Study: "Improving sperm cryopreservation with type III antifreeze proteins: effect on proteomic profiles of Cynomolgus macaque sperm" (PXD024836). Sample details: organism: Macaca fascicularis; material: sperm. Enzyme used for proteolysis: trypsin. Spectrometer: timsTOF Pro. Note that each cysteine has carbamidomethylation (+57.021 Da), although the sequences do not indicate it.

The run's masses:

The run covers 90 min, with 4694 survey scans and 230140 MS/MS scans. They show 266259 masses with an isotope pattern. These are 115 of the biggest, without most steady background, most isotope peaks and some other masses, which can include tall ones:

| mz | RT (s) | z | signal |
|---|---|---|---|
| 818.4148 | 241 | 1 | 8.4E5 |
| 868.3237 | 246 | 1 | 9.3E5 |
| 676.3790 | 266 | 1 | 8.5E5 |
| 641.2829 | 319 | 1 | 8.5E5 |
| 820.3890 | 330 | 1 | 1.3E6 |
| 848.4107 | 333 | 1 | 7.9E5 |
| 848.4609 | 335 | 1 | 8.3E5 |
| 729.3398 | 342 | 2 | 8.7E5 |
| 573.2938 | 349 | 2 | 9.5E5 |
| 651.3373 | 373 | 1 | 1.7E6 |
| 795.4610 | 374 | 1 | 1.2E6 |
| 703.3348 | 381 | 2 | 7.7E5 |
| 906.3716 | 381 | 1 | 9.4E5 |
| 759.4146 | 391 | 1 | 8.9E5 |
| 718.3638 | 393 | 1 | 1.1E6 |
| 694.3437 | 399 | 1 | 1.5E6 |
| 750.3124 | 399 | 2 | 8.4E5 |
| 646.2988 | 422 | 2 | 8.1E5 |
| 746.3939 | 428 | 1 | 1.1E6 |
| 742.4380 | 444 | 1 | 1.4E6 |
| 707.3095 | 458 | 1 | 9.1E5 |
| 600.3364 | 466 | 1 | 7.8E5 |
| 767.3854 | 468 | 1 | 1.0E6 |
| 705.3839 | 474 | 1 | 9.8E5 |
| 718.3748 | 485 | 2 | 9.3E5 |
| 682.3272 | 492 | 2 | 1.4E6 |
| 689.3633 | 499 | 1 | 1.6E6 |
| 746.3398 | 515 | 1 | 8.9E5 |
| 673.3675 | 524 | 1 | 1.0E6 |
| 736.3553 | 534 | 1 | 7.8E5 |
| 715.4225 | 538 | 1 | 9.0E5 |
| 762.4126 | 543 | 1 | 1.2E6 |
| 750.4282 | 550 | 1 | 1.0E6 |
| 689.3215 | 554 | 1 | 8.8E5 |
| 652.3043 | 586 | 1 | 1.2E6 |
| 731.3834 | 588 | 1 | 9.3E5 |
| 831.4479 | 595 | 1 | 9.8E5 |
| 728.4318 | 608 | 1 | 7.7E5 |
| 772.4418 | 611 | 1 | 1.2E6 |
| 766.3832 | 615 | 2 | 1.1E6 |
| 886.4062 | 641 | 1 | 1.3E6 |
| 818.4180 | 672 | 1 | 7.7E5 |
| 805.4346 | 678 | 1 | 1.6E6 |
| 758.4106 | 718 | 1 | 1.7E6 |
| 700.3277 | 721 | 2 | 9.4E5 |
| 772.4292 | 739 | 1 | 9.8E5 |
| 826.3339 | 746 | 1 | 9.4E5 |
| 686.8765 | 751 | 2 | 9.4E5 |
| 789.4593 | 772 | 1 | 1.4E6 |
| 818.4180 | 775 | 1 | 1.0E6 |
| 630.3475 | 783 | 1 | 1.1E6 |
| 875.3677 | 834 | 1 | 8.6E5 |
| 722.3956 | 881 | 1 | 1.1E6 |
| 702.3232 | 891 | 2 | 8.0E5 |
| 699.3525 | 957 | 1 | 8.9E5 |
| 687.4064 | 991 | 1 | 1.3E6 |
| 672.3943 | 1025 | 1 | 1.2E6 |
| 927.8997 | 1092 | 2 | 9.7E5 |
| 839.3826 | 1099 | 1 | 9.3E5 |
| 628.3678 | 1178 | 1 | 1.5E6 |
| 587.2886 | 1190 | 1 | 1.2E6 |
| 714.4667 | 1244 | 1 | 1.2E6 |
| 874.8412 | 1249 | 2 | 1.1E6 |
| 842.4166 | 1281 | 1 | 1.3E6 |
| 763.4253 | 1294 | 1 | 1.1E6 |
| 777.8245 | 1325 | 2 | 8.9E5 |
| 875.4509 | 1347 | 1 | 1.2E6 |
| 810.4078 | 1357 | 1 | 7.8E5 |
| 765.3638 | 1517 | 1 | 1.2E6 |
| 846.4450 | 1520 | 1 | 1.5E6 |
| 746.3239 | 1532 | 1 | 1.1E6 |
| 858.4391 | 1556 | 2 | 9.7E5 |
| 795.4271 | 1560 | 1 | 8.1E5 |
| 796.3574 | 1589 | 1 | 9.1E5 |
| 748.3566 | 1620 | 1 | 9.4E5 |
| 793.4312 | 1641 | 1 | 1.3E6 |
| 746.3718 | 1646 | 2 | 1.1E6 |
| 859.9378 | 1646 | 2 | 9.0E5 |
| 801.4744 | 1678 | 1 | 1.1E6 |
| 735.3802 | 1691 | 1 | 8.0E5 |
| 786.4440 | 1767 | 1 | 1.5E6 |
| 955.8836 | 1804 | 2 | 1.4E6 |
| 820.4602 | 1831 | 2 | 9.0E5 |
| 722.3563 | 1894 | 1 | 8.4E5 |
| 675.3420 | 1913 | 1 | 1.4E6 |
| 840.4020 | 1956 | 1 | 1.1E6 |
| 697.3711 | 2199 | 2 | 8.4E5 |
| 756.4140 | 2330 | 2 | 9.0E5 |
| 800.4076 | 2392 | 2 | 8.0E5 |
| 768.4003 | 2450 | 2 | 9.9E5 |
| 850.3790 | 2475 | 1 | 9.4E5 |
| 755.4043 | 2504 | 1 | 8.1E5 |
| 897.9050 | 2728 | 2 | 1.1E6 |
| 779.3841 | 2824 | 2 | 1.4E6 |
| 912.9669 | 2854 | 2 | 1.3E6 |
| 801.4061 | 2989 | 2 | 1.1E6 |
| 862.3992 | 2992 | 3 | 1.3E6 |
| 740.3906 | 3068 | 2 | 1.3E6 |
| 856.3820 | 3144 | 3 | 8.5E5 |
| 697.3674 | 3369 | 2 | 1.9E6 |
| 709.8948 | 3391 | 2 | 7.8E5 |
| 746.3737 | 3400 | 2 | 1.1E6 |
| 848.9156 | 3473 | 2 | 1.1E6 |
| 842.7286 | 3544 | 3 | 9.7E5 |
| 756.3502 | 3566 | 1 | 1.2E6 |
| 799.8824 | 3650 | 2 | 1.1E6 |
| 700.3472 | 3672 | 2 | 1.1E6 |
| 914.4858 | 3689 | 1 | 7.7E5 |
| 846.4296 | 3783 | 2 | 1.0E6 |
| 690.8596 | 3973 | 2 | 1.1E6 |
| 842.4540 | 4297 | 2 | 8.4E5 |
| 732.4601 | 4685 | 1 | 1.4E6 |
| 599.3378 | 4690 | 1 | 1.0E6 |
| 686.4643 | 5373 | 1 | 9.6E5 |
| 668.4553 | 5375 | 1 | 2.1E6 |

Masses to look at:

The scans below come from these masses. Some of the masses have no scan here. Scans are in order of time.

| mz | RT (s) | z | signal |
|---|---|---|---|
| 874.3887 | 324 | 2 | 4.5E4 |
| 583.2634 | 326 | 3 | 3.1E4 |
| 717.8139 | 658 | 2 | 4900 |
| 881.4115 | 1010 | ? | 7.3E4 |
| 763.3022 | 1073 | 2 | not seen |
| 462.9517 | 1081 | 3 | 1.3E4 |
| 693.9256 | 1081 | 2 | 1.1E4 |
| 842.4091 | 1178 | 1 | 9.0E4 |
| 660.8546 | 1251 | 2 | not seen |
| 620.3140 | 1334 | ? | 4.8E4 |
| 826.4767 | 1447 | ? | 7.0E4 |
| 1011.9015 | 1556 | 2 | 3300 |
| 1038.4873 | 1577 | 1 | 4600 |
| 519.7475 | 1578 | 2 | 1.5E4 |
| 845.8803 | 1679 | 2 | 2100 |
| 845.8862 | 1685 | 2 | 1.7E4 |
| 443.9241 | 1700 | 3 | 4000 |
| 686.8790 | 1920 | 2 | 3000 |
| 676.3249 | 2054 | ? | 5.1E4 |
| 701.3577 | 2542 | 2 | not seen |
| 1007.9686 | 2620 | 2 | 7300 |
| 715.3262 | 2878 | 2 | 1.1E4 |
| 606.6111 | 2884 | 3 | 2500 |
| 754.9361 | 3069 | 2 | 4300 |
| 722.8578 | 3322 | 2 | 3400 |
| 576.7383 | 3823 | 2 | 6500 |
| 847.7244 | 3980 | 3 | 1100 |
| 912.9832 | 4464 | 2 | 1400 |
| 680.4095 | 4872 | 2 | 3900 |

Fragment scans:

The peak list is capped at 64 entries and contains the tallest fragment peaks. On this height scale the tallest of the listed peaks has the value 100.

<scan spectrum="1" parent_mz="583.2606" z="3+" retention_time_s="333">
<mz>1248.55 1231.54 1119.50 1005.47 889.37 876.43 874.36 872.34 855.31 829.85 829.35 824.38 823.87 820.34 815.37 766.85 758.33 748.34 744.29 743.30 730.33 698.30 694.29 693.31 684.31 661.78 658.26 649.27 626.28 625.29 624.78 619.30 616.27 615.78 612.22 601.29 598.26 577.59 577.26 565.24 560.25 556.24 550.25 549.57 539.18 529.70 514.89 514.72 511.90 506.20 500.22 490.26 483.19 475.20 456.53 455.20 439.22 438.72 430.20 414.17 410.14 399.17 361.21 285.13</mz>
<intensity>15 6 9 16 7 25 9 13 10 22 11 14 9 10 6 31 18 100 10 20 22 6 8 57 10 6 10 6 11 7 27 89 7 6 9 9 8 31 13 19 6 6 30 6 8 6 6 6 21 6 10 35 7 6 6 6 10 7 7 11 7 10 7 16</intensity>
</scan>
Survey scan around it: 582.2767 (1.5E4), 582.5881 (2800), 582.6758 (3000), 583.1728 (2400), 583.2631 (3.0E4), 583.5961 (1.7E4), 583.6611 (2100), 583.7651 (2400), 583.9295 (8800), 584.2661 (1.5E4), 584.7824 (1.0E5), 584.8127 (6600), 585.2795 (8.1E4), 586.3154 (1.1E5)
Interpretation: TNFHENEKEEESVR, secure, 99%
Explained peaks:
| m/z | ion |
|---|---|
| 748.34 | y6 |
| 619.30 | y5 |
| 693.31 | y11 2+ |
| 490.26 | y4 |
| 577.59 | precursor-NH3 3+ |
| 766.85 | y12 2+ |
| 624.78 | y10 2+ |
| 876.43 | y7 |
| 730.33 | y6-H2O |
| 743.30 | b6 |
| 565.24 | b9 2+ |
| 758.33 | y12-NH3 2+ |
| 285.13 | int FH |
| 1005.47 | y8 |
| 1248.55 | y10 |
| 824.38 | y13 2+ iso1 |
| 872.34 | b7 |
| 577.26 | precursor-H2O 3+ |
| 500.22 | b4 |
| 684.31 | y11-H2O 2+ |
| 399.17 | int NFH |
| 855.31 | b7-NH3 |
| 1119.50 | y9 |
| 823.87 | y13 2+ |
| 601.29 | y5-H2O |
| 694.29 | b11 2+ |
| 616.27 | y10-NH3 2+ |
| 438.72 | y7 2+ |
| 430.20 | y7-NH3 2+ |
| 361.21 | y3 |
| 483.19 | b4-NH3 |
| 615.78 | y10-H2O 2+ |
| 549.57 | y13 3+ |
| 556.24 | b9-H2O 2+ |

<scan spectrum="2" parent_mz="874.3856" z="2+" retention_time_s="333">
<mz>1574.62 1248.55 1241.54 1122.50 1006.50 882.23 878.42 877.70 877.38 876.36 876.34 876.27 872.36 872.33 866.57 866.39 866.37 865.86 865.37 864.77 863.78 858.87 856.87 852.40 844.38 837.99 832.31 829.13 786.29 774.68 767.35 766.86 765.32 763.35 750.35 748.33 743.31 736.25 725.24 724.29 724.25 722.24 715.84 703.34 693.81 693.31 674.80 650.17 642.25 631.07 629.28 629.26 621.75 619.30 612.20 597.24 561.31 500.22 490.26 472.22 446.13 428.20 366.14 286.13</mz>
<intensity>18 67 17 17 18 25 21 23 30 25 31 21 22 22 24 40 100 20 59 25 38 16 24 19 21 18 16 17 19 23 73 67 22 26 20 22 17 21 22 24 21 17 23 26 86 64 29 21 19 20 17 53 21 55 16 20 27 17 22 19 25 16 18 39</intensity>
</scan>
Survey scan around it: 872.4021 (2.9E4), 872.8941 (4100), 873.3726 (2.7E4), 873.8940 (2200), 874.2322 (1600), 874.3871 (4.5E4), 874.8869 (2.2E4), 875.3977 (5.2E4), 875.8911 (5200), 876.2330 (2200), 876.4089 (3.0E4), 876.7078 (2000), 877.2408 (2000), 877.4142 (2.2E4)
Same neutral mass as scan 1, at another charge and at about the same time. Recurring here: scan 1's b6, b7, y4, y5, y6, y10, y11 2+ and y12 2+.
Interpretation: TNFHENEKEEESVR, secure, 99%
Explained peaks:
| m/z | ion |
|---|---|
| 766.86 | y12 2+ |
| 1248.55 | y10 |
| 693.31 | y11 2+ |
| 865.37 | precursor-H2O 2+ |
| 619.30 | y5 |
| 629.26 | b5 |
| 748.33 | y6 |
| 490.26 | y4 |
| 872.36 | b7 |
| 500.22 | b4 |
| 743.31 | b6 |

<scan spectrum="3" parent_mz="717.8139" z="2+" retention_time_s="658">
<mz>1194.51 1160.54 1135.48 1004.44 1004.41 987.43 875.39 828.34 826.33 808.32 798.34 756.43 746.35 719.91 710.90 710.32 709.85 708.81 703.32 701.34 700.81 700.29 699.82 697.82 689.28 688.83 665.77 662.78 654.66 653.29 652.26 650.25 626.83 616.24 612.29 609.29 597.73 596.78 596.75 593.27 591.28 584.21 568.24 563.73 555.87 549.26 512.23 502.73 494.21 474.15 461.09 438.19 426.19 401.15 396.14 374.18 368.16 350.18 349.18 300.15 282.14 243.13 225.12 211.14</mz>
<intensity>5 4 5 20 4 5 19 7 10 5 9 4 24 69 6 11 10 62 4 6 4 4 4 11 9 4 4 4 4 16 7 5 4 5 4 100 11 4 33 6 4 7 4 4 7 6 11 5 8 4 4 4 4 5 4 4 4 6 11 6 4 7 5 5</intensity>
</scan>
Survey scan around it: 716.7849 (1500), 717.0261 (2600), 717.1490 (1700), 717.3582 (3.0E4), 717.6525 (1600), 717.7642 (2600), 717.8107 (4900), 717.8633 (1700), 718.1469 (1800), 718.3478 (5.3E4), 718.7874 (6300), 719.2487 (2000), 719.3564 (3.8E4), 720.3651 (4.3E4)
Interpretation: ELGMEEHPYSSR, secure, 99%
Explained peaks:
| m/z | ion |
|---|---|
| 609.29 | y5 |
| 708.81 | precursor-H2O 2+ |
| 596.75 | y10 2+ |
| 746.35 | y6 |
| 1004.44 | y8 |
| 875.39 | y7 |
| 653.29 | y11 2+ |
| 349.18 | y3 |
| 512.23 | y4 |
| 826.33 | b7 |
| 798.34 | a7 |
| 689.28 | b6 |
| 494.21 | y8-NH3 2+ |
| 243.13 | b2 |
| 808.32 | b7-H2O |
| 502.73 | y8 2+ |
| 1135.48 | y9 |
| 987.43 | y8-NH3 |
| 282.14 | b3-H2O |
| 438.19 | y7 2+ |
| 568.24 | y9 2+ |
| 591.28 | y5-H2O |

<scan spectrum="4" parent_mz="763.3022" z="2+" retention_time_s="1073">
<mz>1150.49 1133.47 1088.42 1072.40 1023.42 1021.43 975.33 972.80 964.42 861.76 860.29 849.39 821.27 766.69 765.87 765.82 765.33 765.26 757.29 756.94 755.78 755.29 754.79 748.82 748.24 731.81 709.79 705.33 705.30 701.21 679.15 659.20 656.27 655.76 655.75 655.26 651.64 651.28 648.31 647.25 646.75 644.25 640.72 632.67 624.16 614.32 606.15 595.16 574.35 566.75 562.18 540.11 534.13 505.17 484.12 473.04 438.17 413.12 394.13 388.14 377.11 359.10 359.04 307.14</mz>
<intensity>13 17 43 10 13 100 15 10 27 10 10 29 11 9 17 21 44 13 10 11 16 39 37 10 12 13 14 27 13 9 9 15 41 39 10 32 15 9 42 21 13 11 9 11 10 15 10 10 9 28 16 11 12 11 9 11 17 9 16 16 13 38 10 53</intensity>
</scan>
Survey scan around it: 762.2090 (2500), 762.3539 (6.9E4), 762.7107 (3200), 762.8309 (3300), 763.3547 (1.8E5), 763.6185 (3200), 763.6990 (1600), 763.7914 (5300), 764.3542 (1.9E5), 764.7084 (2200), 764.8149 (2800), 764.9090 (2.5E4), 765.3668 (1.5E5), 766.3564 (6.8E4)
Interpretation: DTCQGDSGGPLMCK, secure, 99%
Explained peaks:
| m/z | ion |
|---|---|
| 1021.43 | y10 |
| 307.14 | y2 |
| 1088.42 | b11 |
| 648.31 | y5 |
| 656.27 | y12 2+ iso2 |
| 655.76 | y12 2+ iso1 |
| 755.29 | precursor-NH3 2+ iso1 |
| 359.10 | b3-H2O |
| 754.79 | precursor-NH3 2+ |
| 655.26 | y12 2+ |
| 849.39 | y8 |
| 566.75 | y11-NH3 2+ |
| 705.33 | y6 |
| 964.42 | y9 |
| 647.25 | y12-NH3 2+ iso1 |
| 438.17 | y3 |
| 562.18 | b5 |
| 659.20 | b6-H2O |
| 975.33 | b10 |
| 377.11 | b3 |
| 646.75 | y12-NH3 2+ |
| 505.17 | b4 |
| 821.27 | b8 |
| 860.29 | b9-H2O |

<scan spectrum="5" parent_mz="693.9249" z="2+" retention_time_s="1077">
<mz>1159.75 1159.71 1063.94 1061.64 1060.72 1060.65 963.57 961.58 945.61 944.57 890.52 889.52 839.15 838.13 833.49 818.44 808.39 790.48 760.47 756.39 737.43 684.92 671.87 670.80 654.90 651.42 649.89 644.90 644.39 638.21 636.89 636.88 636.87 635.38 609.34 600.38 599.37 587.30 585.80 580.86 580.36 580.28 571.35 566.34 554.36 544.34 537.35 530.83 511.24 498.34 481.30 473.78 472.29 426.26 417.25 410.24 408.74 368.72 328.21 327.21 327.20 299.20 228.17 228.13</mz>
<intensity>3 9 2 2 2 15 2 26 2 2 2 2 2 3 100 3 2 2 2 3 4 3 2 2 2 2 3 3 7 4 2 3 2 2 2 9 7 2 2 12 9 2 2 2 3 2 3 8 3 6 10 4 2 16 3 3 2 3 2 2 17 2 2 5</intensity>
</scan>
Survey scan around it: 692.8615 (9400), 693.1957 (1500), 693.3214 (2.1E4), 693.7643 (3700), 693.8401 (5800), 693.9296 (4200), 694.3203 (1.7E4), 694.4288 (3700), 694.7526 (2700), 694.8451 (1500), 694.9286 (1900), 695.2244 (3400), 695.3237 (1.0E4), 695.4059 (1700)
Interpretation: VQVVKPHTPLIR, secure, 99%
Explained peaks:
| m/z | ion |
|---|---|
| 833.49 | y7 |
| 961.58 | y8 |
| 327.20 | b3 |
| 426.26 | b4 |
| 1060.65 | y9 |
| 580.86 | y10 2+ iso1 |
| 481.30 | y8 2+ |
| 580.36 | y10 2+ |
| 530.83 | y9 2+ |
| 599.37 | y5 |
| 644.39 | y11 2+ |
| 498.34 | y4 |
| 228.13 | b2 |
| 554.36 | b5 |
| 368.72 | y6 2+ |
| 1159.75 | y10 |
| 684.92 | precursor-H2O 2+ |
| 417.25 | y7 2+ |
| 472.29 | y8-H2O 2+ |
| 299.20 | a3 |
| 571.35 | y10-H2O 2+ |
| 651.42 | b6 |
| 408.74 | y7-NH3 2+ |
| 635.38 | y11-H2O 2+ |
| 944.57 | y8-NH3 |
| 889.52 | b8 |

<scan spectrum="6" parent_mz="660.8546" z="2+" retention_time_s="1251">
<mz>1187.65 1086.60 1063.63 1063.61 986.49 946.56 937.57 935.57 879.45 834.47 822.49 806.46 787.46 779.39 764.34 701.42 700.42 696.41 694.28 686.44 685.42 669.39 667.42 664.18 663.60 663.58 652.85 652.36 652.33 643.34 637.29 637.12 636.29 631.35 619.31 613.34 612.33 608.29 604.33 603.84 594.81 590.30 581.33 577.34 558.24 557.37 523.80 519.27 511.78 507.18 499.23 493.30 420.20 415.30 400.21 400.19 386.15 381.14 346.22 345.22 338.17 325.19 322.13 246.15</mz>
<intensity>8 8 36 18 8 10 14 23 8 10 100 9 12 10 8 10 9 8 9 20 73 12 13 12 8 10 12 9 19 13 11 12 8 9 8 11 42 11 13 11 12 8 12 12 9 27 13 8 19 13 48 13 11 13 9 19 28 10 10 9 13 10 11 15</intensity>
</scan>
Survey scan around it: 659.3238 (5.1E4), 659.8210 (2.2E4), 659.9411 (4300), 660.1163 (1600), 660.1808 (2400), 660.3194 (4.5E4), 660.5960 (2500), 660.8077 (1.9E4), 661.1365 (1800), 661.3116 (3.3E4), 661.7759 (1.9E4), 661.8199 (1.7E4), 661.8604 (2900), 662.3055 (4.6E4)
Interpretation: PCQLHQVIVAR, secure, 99%
Explained peaks:
| m/z | ion |
|---|---|
| 822.49 | y7 |
| 685.42 | y6 |
| 499.23 | b4 |
| 612.33 | y10 2+ |
| 1063.63 | y9 |
| 386.15 | b3 |
| 557.37 | y5 |
| 935.57 | y8 |
| 652.33 | precursor-NH3 2+ |
| 246.15 | y2 |
| 523.80 | y9-NH3 2+ |
| 608.29 | a5 |
| 345.22 | y3 |
| 636.29 | b5 |
| 764.34 | b6 |

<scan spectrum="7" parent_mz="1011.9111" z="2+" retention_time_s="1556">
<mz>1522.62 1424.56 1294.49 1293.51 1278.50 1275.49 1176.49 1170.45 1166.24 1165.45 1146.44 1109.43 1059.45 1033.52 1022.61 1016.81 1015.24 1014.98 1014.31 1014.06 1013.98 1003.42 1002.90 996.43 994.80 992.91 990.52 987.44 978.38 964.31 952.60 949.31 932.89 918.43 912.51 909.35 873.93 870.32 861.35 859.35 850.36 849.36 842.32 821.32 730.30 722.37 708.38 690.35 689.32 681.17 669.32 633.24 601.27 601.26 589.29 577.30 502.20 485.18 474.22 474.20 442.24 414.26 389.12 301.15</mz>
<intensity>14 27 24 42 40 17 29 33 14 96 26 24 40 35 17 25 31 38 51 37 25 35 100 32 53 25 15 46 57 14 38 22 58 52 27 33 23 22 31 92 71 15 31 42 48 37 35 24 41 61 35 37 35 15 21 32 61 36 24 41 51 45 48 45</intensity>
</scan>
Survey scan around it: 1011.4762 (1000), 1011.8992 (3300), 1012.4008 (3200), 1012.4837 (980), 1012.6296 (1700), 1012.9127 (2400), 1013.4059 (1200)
Interpretation: CGNGIVEEGEECDCGPLK, probable, 90%
Explained peaks:
| m/z | ion |
|---|---|
| 1002.90 | precursor-H2O 2+ |
| 859.35 | b8 |
| 502.20 | b5 |
| 978.38 | y8 |
| 389.12 | b4 |
| 730.30 | b7 |
| 1293.51 | y11 |
| 689.32 | y6 |
| 485.18 | b5-NH3 |
| 601.27 | b6 |
| 842.32 | b8-NH3 |
| 1146.44 | y10-H2O |
| 1275.49 | y11-H2O |
| 849.36 | y7 |

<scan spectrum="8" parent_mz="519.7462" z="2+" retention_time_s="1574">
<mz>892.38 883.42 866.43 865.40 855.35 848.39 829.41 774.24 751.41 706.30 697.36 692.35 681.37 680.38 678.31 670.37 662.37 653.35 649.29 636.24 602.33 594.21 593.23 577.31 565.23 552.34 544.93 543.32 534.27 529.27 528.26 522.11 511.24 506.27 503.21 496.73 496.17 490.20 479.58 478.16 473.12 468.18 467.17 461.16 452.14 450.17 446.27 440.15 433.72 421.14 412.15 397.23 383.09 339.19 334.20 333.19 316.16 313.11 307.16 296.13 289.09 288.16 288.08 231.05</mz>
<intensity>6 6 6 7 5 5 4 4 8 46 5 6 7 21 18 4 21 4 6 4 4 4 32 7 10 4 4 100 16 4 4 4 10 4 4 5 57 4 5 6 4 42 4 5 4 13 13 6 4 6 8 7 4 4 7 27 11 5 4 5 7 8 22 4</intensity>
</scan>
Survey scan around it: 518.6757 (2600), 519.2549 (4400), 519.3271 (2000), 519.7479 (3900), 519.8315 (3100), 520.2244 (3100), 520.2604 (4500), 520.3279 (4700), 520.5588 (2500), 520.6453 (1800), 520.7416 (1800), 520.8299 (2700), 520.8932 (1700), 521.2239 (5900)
Interpretation: GDDAHPLWK, secure, 99%
Explained peaks:
| m/z | ion |
|---|---|
| 543.32 | y4 |
| 496.17 | b5 |
| 706.30 | b7 |
| 468.18 | a5 |
| 593.23 | b6 |
| 333.19 | y2 |
| 288.08 | b3 |
| 680.38 | y5 |
| 678.31 | a7 |
| 446.27 | y3 |
| 316.16 | y2-NH3 |
| 565.23 | a6 |
| 511.24 | precursor-NH3 2+ |
| 751.41 | y6 |
| 478.16 | b5-H2O |
| 866.43 | y7 |
| 892.38 | b8 |
| 433.72 | y7 2+ |

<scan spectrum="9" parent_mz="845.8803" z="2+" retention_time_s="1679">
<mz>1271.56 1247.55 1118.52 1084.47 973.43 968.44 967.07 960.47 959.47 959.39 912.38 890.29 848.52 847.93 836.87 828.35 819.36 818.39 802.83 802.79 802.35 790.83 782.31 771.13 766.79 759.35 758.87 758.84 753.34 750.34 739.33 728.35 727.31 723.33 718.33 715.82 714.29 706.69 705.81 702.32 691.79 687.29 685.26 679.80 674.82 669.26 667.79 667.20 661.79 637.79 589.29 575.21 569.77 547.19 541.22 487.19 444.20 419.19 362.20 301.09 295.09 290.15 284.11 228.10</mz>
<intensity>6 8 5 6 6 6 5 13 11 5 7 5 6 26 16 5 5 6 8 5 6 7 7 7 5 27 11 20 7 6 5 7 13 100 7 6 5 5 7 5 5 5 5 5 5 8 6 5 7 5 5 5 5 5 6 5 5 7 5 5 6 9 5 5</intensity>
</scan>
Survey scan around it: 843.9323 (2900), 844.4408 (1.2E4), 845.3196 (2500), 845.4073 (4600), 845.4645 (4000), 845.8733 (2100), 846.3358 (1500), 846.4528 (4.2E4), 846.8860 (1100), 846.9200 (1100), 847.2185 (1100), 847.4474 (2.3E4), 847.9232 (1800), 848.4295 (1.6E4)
Interpretation: SSAPTCQLQEAVEDR, secure, 99%
Explained peaks:
| m/z | ion |
|---|---|
| 723.33 | y12 2+ |
| 836.87 | precursor-H2O 2+ |
| 960.47 | y8 iso1 |
| 758.87 | y13 2+ |
| 959.47 | y8 |
| 290.15 | y2 |
| 1247.55 | y10 |
| 419.19 | y3 |
| 718.33 | y6 |
| 1084.47 | b10-H2O |
| 750.34 | y13-NH3 2+ |
| 973.43 | b9 |
| 714.29 | b7-H2O |
| 444.20 | b5 |
| 487.19 | int PTCQ |
| 828.35 | b8-NH3 |
| 228.10 | b3-H2O |
| 674.82 | y11 2+ |
| 589.29 | y5 |

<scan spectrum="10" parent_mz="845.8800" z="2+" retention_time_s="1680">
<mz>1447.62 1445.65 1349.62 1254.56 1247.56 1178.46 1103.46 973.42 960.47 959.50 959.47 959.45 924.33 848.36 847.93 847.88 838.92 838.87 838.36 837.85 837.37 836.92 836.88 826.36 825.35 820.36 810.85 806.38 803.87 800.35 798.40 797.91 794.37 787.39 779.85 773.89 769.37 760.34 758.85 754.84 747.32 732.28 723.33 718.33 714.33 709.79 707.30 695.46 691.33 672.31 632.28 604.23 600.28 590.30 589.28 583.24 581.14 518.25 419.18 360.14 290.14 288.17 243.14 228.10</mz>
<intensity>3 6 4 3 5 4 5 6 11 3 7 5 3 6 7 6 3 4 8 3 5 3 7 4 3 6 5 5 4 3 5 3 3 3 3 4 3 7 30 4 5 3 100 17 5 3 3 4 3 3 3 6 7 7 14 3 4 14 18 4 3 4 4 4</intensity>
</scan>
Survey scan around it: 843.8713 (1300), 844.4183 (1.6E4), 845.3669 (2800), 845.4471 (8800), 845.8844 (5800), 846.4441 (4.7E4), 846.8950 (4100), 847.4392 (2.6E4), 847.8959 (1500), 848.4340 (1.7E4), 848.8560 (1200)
The same precursor as scan 9 and at about the same time. The peaks in common include scan 9's b9, y3, y5, y6, y8, y10, y12 2+ and y13 2+.
Interpretation: SSAPTCQLQEAVEDR, secure, 99%
Explained peaks:
| m/z | ion |
|---|---|
| 723.33 | y12 2+ |
| 758.85 | y13 2+ |
| 419.18 | y3 |
| 718.33 | y6 |
| 518.25 | y4 |
| 589.28 | y5 |
| 836.88 | precursor-H2O 2+ |
| 959.47 | y8 |
| 1445.65 | y12 |
| 973.42 | b9 |
| 604.23 | b6 |
| 837.37 | precursor-NH3 2+ |
| 1247.56 | y10 |
| 714.33 | y12-H2O 2+ |
| 228.10 | b3-H2O |
| 732.28 | b7 |
| 290.14 | y2 |
| 1254.56 | b12-H2O |

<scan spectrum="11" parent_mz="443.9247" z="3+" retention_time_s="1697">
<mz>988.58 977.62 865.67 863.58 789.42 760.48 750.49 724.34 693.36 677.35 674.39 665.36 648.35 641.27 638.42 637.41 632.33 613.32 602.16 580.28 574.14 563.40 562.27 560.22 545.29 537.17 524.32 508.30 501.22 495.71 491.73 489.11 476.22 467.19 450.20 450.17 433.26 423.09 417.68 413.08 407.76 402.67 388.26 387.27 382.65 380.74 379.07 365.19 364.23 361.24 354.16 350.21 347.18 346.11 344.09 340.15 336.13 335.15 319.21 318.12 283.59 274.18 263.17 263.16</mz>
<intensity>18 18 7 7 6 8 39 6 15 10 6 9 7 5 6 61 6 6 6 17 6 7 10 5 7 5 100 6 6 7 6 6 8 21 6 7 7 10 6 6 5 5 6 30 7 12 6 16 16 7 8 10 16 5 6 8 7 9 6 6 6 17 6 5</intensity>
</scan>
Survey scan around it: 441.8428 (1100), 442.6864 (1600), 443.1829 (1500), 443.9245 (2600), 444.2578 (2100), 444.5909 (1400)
Interpretation: NTHNLLIHLVR, secure, 99%
Explained peaks:
| m/z | ion |
|---|---|
| 524.32 | y4 |
| 637.41 | y5 |
| 750.49 | y6 |
| 387.27 | y3 |
| 467.19 | b4 |
| 977.62 | y8 |
| 580.28 | b5 |
| 274.18 | y2 |
| 365.19 | int HNL |
| 364.23 | int LIH |
| 347.18 | b6 2+ |
| 693.36 | b6 |
| 562.27 | b5-H2O |
| 863.58 | y7 |
| 450.17 | b4-NH3 |
| 336.13 | b3-NH3 |
| 319.21 | y5 2+ |
| 789.42 | b7-NH3 |

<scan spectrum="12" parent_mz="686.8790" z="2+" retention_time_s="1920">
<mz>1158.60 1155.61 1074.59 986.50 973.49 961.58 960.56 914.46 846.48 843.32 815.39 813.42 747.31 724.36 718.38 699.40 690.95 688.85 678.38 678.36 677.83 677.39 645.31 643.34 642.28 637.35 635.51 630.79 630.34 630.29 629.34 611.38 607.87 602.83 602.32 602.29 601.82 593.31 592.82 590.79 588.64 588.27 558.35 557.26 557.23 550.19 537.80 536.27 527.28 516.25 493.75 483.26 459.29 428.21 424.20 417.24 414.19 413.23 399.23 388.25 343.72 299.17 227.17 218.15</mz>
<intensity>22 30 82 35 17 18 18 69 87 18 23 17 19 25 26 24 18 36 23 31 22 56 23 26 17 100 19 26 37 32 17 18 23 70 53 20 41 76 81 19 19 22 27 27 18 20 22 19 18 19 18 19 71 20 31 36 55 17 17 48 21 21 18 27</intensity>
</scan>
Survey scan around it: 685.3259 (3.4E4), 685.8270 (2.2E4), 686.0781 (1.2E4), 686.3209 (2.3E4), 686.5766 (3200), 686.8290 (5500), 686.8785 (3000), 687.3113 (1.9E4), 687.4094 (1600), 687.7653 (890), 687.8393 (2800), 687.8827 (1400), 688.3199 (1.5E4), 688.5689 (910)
Interpretation: VAQDLCKVAGIAK, secure, 99%
Explained peaks:
| m/z | ion |
|---|---|
| 637.35 | y12 2+ |
| 846.48 | y8 |
| 1074.59 | y10 |
| 592.82 | y11-H2O 2+ |
| 593.31 | y11-NH3 2+ |
| 459.29 | y5 |
| 602.83 | y11 2+ iso2 |
| 914.46 | b8 |
| 414.19 | b4 |
| 602.32 | y11 2+ iso1 |
| 388.25 | y4 |
| 601.82 | y11 2+ |
| 678.36 | precursor-NH3 2+ |
| 1155.61 | b11 |
| 558.35 | y6 |
| 218.15 | y2 |
| 815.39 | b7 |
| 537.80 | y10 2+ |
| 299.17 | b3 |
| 343.72 | y7 2+ |
| 428.21 | int AQDL |
| 527.28 | b5 |

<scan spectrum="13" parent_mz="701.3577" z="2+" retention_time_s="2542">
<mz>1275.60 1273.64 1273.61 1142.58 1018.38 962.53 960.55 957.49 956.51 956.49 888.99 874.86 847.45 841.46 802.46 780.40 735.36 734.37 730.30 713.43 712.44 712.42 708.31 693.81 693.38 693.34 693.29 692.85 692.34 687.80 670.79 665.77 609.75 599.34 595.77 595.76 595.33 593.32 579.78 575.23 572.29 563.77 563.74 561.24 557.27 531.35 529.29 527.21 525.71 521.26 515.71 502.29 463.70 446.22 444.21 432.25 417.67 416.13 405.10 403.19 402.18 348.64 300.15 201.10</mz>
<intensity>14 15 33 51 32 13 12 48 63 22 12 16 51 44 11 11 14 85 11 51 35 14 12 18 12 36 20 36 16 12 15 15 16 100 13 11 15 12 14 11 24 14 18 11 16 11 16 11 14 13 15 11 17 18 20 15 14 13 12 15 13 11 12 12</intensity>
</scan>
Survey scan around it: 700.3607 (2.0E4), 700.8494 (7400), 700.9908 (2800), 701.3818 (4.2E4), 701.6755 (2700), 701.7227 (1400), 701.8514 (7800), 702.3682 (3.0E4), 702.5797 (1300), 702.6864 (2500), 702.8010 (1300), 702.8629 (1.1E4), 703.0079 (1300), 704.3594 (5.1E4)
Interpretation: KMWDELPEVVR, secure, 99%
Explained peaks:
| m/z | ion |
|---|---|
| 599.34 | y5 |
| 956.51 | y8 |
| 1142.58 | y9 |
| 841.46 | y7 |
| 692.85 | precursor-NH3 2+ |
| 712.44 | y6 |
| 446.22 | b3 |
| 692.34 | precursor-H2O 2+ |
| 1273.64 | y10 |
| 402.18 | b6 2+ |
| 561.24 | b4 |
| 502.29 | y4 |

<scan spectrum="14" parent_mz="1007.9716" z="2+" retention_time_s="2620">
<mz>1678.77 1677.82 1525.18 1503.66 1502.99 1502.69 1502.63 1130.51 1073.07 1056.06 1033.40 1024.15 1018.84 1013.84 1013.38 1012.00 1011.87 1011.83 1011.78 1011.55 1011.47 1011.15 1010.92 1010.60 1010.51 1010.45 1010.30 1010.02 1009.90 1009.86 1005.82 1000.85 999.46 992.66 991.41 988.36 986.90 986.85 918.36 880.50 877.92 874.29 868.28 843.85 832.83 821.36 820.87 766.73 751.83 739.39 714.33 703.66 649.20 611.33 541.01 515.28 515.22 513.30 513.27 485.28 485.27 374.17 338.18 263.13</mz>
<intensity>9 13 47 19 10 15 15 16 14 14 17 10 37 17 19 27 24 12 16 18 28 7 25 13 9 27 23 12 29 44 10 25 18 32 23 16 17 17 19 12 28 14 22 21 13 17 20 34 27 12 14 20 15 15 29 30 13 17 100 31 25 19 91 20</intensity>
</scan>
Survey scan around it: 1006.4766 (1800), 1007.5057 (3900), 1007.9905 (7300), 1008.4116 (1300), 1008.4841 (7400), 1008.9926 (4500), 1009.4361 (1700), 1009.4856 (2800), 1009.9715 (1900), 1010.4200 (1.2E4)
Interpretation: YVIHPEFVSETYPDYR, uncertain, 45%
Explained peaks:
| m/z | ion |
|---|---|
| 513.27 | b4 |
| 338.18 | y2 |
| 751.83 | y12 2+ |
| 263.13 | b2 |
| 999.46 | precursor-NH3 2+ |

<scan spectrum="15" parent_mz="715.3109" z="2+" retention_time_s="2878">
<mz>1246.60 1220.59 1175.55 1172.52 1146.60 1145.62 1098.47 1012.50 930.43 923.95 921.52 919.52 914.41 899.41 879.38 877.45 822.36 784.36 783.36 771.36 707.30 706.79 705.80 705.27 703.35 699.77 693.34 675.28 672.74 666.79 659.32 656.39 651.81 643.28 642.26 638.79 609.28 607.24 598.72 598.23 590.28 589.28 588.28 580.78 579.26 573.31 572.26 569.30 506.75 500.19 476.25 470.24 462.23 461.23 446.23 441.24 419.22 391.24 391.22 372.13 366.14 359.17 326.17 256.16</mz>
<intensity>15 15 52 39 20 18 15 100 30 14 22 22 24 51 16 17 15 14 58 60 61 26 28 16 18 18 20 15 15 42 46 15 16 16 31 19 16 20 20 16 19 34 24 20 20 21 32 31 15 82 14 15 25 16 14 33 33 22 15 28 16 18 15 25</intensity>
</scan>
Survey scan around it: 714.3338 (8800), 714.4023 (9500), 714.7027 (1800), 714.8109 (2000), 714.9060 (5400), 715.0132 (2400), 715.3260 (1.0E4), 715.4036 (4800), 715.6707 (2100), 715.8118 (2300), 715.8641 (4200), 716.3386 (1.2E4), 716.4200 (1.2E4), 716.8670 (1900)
Interpretation: PCNQFGHQENAK, secure, 99%
Explained peaks:
| m/z | ion |
|---|---|
| 500.19 | b4 |
| 783.36 | y7 |
| 666.79 | y11 2+ |
| 1172.52 | y10 |
| 589.28 | y5 |
| 572.26 | y5-NH3 |
| 642.26 | b11 2+ |
| 930.43 | y8 |
| 372.13 | b3 |
| 706.79 | precursor-NH3 2+ |
| 598.23 | b10-NH3 2+ |
| 461.23 | y4 |

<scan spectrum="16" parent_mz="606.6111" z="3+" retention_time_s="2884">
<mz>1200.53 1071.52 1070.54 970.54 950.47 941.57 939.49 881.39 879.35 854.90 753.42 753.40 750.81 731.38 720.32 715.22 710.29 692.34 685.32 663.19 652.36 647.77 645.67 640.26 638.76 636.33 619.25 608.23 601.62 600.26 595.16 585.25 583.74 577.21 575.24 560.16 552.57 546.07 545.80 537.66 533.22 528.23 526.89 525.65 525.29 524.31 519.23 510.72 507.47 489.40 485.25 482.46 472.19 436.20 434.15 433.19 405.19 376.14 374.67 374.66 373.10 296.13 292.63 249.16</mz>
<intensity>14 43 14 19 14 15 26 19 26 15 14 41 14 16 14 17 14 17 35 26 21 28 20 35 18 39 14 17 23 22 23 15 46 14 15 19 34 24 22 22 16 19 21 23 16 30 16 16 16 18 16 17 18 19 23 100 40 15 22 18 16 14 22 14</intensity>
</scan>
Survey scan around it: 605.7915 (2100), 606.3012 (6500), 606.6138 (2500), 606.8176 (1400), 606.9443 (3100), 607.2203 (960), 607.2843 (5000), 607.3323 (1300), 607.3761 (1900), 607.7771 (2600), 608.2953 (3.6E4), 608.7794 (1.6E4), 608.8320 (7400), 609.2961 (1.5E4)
Interpretation: QAGGHWE[-18.0106]MWTQYITK, outside chance, 30%
Explained peaks:
| m/z | ion |
|---|---|
| 433.19 | b5-H2O |
| 583.74 | b10 2+ |
| 524.31 | y4 |
| 647.77 | b11 2+ |
| 939.49 | y7 |
| 879.35 | b8 |
| 652.36 | y5 |
| 374.66 | b7 2+ |
| 533.22 | b9 2+ |
| 575.24 | b10-NH3 2+ |
| 753.42 | y6 |
| 1070.54 | y8 |
| 296.13 | b4-H2O |

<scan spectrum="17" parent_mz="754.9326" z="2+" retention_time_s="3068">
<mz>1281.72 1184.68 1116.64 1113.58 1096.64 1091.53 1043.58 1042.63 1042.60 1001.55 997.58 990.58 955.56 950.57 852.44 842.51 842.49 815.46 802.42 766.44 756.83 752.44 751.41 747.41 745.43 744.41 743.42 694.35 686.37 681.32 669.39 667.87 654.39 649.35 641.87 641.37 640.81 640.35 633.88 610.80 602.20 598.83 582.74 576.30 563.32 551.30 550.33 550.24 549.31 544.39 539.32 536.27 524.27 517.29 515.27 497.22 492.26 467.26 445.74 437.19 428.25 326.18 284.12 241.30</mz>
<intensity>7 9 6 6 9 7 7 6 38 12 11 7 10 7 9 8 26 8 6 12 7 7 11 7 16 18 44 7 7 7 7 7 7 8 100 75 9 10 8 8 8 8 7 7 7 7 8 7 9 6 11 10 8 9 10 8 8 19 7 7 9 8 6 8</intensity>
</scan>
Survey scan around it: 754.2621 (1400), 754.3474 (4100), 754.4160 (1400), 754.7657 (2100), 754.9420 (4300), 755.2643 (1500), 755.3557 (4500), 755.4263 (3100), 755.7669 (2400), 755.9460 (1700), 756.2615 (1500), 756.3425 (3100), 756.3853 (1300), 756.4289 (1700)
Interpretation: AGVPAASLVTPADVIK, probable, 90%
Explained peaks:
| m/z | ion |
|---|---|
| 641.87 | y13 2+ iso1 |
| 641.37 | y13 2+ |
| 743.42 | y7 |
| 1042.60 | y10 |
| 842.49 | y8 |
| 467.26 | b6 |
| 766.44 | b9 |
| 539.32 | int PAASLV |
| 1184.68 | y12 |
| 1281.72 | y13 |
| 284.12 | int PAD |

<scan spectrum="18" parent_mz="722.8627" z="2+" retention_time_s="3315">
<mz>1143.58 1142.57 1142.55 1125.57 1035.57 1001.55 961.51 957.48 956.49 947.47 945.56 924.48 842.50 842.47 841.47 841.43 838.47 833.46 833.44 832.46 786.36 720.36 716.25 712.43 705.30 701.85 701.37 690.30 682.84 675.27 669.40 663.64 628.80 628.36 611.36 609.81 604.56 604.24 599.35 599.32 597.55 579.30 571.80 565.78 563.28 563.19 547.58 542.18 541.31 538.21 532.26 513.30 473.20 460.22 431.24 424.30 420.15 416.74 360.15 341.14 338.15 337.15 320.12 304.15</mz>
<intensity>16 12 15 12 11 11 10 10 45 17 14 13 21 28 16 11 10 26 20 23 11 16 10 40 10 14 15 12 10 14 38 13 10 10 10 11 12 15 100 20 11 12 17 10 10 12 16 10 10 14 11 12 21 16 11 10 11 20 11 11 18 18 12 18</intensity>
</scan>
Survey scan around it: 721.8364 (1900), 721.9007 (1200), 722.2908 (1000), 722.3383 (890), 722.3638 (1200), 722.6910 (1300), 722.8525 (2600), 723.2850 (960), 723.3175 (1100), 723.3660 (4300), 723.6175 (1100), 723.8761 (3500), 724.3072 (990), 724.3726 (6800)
Relative to scan 13, this peptide measures about 43.01 Da heavier. Shared peaks include that scan's y5, y6, y7, y8 and y9.
Interpretation: K[+43.0058]MWDELPEVVR, probable, 90%
Explained peaks:
| m/z | ion |
|---|---|
| 599.35 | y5 |
| 956.49 | y8 |
| 712.43 | y6 |
| 571.80 | y9 2+ |
| 1143.58 | y9 iso1 |
| 841.47 | y7 |
| 1142.57 | y9 |
| 563.28 | y9-NH3 2+ |
| 628.80 | y10-NH3 2+ |

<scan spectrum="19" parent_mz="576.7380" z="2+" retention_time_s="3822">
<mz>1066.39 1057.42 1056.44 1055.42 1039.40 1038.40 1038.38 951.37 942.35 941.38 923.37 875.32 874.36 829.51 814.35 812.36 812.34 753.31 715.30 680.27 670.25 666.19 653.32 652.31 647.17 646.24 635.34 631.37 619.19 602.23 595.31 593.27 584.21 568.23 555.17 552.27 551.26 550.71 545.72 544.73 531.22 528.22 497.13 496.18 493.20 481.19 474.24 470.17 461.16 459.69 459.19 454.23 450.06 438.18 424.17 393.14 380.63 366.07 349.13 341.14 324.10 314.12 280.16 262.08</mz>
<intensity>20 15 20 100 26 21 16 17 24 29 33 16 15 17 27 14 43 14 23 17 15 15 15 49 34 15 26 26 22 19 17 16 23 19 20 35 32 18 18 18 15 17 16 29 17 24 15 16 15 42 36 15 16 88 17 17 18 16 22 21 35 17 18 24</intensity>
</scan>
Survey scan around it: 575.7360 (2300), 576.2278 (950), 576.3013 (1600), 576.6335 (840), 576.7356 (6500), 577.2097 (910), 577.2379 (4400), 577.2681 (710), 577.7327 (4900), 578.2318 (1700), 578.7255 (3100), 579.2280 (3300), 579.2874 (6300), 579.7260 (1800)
Interpretation: PNECTLCMK, secure, 99%
Explained peaks:
| m/z | ion |
|---|---|
| 1055.42 | y8 |
| 438.18 | y3 |
| 652.31 | y5 |
| 812.34 | y6 |
| 923.37 | y7-H2O |
| 551.26 | y4 |
| 941.38 | y7 |
| 1039.40 | y8-NH3 iso1 |
| 584.21 | b5-H2O |
| 715.30 | b6 |
| 341.14 | b3 |
| 1038.40 | y8-NH3 |
| 568.23 | precursor-NH3 2+ |
| 602.23 | b5 |
| 875.32 | b7 |

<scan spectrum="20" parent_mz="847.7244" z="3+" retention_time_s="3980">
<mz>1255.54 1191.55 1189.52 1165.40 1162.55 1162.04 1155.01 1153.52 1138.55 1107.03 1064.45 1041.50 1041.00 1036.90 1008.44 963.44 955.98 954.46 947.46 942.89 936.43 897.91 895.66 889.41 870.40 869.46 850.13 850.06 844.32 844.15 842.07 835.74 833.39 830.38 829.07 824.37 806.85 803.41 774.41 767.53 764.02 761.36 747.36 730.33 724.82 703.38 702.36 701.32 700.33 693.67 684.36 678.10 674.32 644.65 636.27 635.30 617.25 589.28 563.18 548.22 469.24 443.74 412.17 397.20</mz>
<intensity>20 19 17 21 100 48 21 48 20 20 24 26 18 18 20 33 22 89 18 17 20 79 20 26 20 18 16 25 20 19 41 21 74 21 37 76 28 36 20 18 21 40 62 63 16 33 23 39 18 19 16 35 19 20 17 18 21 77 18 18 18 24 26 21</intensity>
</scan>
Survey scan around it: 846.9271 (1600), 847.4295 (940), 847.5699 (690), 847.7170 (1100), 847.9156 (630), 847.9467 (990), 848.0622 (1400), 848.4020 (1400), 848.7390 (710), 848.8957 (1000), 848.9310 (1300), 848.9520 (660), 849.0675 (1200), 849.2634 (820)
Interpretation: AFDEK[+43.0058]LFTFHADICTLPDTEK, probable, 90%
Explained peaks:
| m/z | ion |
|---|---|
| 1162.55 | y19 2+ iso1 |
| 954.46 | y16 2+ |
| 897.91 | y15 2+ |
| 589.28 | y5 |
| 824.37 | y14 2+ |
| 730.33 | b6-NH3 |
| 747.36 | b6 |
| 1153.52 | y19-NH3 2+ |
| 1162.04 | y19 2+ |
| 803.41 | y7 |
| 963.44 | y8 |
| 889.41 | y15-NH3 2+ |
| 702.36 | y6 |
| 617.25 | b5-NH3 |
| 1191.55 | y10 |
| 700.33 | y12 2+ |
| 1189.52 | b20-NH3 2+ |
| 724.82 | b12-NH3 2+ |

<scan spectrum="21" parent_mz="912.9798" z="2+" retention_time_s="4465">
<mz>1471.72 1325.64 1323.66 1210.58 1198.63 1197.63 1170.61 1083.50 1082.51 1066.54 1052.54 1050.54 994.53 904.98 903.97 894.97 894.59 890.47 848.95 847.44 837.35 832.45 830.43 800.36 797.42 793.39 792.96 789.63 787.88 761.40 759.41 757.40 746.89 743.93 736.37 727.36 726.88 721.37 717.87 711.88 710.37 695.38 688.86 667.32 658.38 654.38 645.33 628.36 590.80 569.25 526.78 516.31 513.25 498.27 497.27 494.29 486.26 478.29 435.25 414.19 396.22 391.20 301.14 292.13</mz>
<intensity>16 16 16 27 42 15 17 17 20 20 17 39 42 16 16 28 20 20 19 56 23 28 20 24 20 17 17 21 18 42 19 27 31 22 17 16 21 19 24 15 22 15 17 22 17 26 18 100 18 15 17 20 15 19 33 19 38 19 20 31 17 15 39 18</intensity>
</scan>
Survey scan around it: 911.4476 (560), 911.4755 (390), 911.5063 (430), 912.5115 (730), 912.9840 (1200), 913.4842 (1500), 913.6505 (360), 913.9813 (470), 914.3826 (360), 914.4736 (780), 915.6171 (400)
Interpretation: KLDSLTTSFGFPVGAATL, uncertain, 55%
Explained peaks:
| m/z | ion |
|---|---|
| 628.36 | y7 |
| 847.44 | b17 2+ |
| 761.40 | b15 2+ |
| 1050.54 | b10 |
| 497.27 | b9 2+ |
| 832.45 | y9 |
| 1066.54 | y11 |
| 759.41 | b7 |
| 590.80 | b11-NH3 2+ |
| 292.13 | int SFG |
| 396.22 | int PVGAA |
| 688.86 | b13-NH3 2+ |
| 658.38 | b6 |
| 903.97 | precursor-H2O 2+ |
| 1197.63 | b11 |

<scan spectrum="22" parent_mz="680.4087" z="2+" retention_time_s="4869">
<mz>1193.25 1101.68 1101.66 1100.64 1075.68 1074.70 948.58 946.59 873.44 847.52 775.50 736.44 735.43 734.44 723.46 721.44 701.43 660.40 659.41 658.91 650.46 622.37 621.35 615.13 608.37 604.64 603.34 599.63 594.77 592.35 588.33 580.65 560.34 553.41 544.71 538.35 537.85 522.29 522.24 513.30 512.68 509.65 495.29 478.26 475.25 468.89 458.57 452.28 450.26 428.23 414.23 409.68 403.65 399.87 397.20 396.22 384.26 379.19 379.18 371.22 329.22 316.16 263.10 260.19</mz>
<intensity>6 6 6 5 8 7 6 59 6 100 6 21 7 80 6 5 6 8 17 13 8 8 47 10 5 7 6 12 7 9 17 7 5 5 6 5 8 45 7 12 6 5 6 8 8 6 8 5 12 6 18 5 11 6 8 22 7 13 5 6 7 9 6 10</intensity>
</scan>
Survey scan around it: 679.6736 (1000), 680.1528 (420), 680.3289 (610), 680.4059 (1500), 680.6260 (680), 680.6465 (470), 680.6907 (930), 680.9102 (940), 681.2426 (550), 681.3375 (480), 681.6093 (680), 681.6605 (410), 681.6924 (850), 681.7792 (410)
Interpretation: ELK[+43.0058]VLLVDFLK, probable, 90%
Explained peaks:
| m/z | ion |
|---|---|
| 847.52 | y7 |
| 734.44 | y6 |
| 946.59 | y8 |
| 621.35 | y5 |
| 522.29 | y4 |
| 396.22 | b3-H2O |
| 414.23 | b3 |
| 513.30 | b4 |
| 260.19 | y2 |
| 475.25 | int LVDF |
| 397.20 | b3-NH3 |
| 263.10 | int DF |
| 495.29 | b4-H2O |
| 608.37 | b5-H2O |

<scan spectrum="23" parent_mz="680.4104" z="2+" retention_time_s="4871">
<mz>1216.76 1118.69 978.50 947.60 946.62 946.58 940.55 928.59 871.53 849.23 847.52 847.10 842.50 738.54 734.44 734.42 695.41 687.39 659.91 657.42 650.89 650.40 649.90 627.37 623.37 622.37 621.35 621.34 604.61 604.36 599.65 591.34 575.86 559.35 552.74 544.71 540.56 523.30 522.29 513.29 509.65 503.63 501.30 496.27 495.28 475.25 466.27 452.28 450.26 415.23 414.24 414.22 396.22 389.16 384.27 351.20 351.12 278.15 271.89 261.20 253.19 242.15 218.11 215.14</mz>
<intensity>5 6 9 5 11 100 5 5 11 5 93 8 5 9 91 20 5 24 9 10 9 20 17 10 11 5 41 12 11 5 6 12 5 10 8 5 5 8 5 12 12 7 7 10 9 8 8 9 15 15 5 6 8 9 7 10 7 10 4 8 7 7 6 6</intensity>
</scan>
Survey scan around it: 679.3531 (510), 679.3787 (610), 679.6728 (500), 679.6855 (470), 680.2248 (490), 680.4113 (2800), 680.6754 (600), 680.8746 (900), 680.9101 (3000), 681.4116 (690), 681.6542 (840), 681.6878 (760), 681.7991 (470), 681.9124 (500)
The same precursor as scan 22 and at about the same time. Shared peaks include that scan's b3, y4, y5, y6, y7 and y8.
Interpretation: ELK[+43.0058]VLLVDFLK, probable, 90%
Explained peaks:
| m/z | ion |
|---|---|
| 946.58 | y8 |
| 847.52 | y7 |
| 734.44 | y6 |
| 621.35 | y5 |
| 496.27 | b4-NH3 |
| 559.35 | y9 2+ |
| 495.28 | b4-H2O |
| 396.22 | b3-H2O |
| 475.25 | int LVDF |
| 215.14 | a2 |
| 522.29 | y4 |
| 928.59 | y8-H2O |
| 414.24 | b3 |

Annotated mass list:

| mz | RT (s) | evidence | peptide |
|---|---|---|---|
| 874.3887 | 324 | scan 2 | TNFHENEKEEESVR |
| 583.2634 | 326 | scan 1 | TNFHENEKEEESVR |
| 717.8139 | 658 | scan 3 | ELGMEEHPYSSR |
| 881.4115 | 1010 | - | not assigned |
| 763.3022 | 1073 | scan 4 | DTCQGDSGGPLMCK |
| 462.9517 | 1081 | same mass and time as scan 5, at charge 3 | VQVVKPHTPLIR |
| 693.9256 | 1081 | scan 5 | VQVVKPHTPLIR |
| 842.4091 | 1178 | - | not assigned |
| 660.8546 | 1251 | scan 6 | PCQLHQVIVAR |
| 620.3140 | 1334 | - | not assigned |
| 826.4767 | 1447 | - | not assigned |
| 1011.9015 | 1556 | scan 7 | CGNGIVEEGEECDCGPLK |
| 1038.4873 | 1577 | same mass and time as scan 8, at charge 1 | GDDAHPLWK |
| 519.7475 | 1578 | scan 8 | GDDAHPLWK |
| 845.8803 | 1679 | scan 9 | SSAPTCQLQEAVEDR |
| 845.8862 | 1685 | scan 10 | SSAPTCQLQEAVEDR |
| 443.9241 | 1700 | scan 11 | NTHNLLIHLVR |
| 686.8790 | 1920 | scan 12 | VAQDLCKVAGIAK |
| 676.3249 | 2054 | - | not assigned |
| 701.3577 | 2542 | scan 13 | KMWDELPEVVR |
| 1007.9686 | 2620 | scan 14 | YVIHPEFVSETYPDYR (only a guess) |
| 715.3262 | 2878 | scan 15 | PCNQFGHQENAK |
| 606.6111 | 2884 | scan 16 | QAGGHWE[-18.0106]MWTQYITK (only a guess) |
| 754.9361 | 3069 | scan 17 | AGVPAASLVTPADVIK |
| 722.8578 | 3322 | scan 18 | K[+43.0058]MWDELPEVVR |
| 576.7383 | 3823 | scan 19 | PNECTLCMK |
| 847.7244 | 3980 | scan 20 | AFDEK[+43.0058]LFTFHADICTLPDTEK |
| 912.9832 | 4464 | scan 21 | KLDSLTTSFGFPVGAATL (uncertain) |
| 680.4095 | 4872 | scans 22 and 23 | ELK[+43.0058]VLLVDFLK |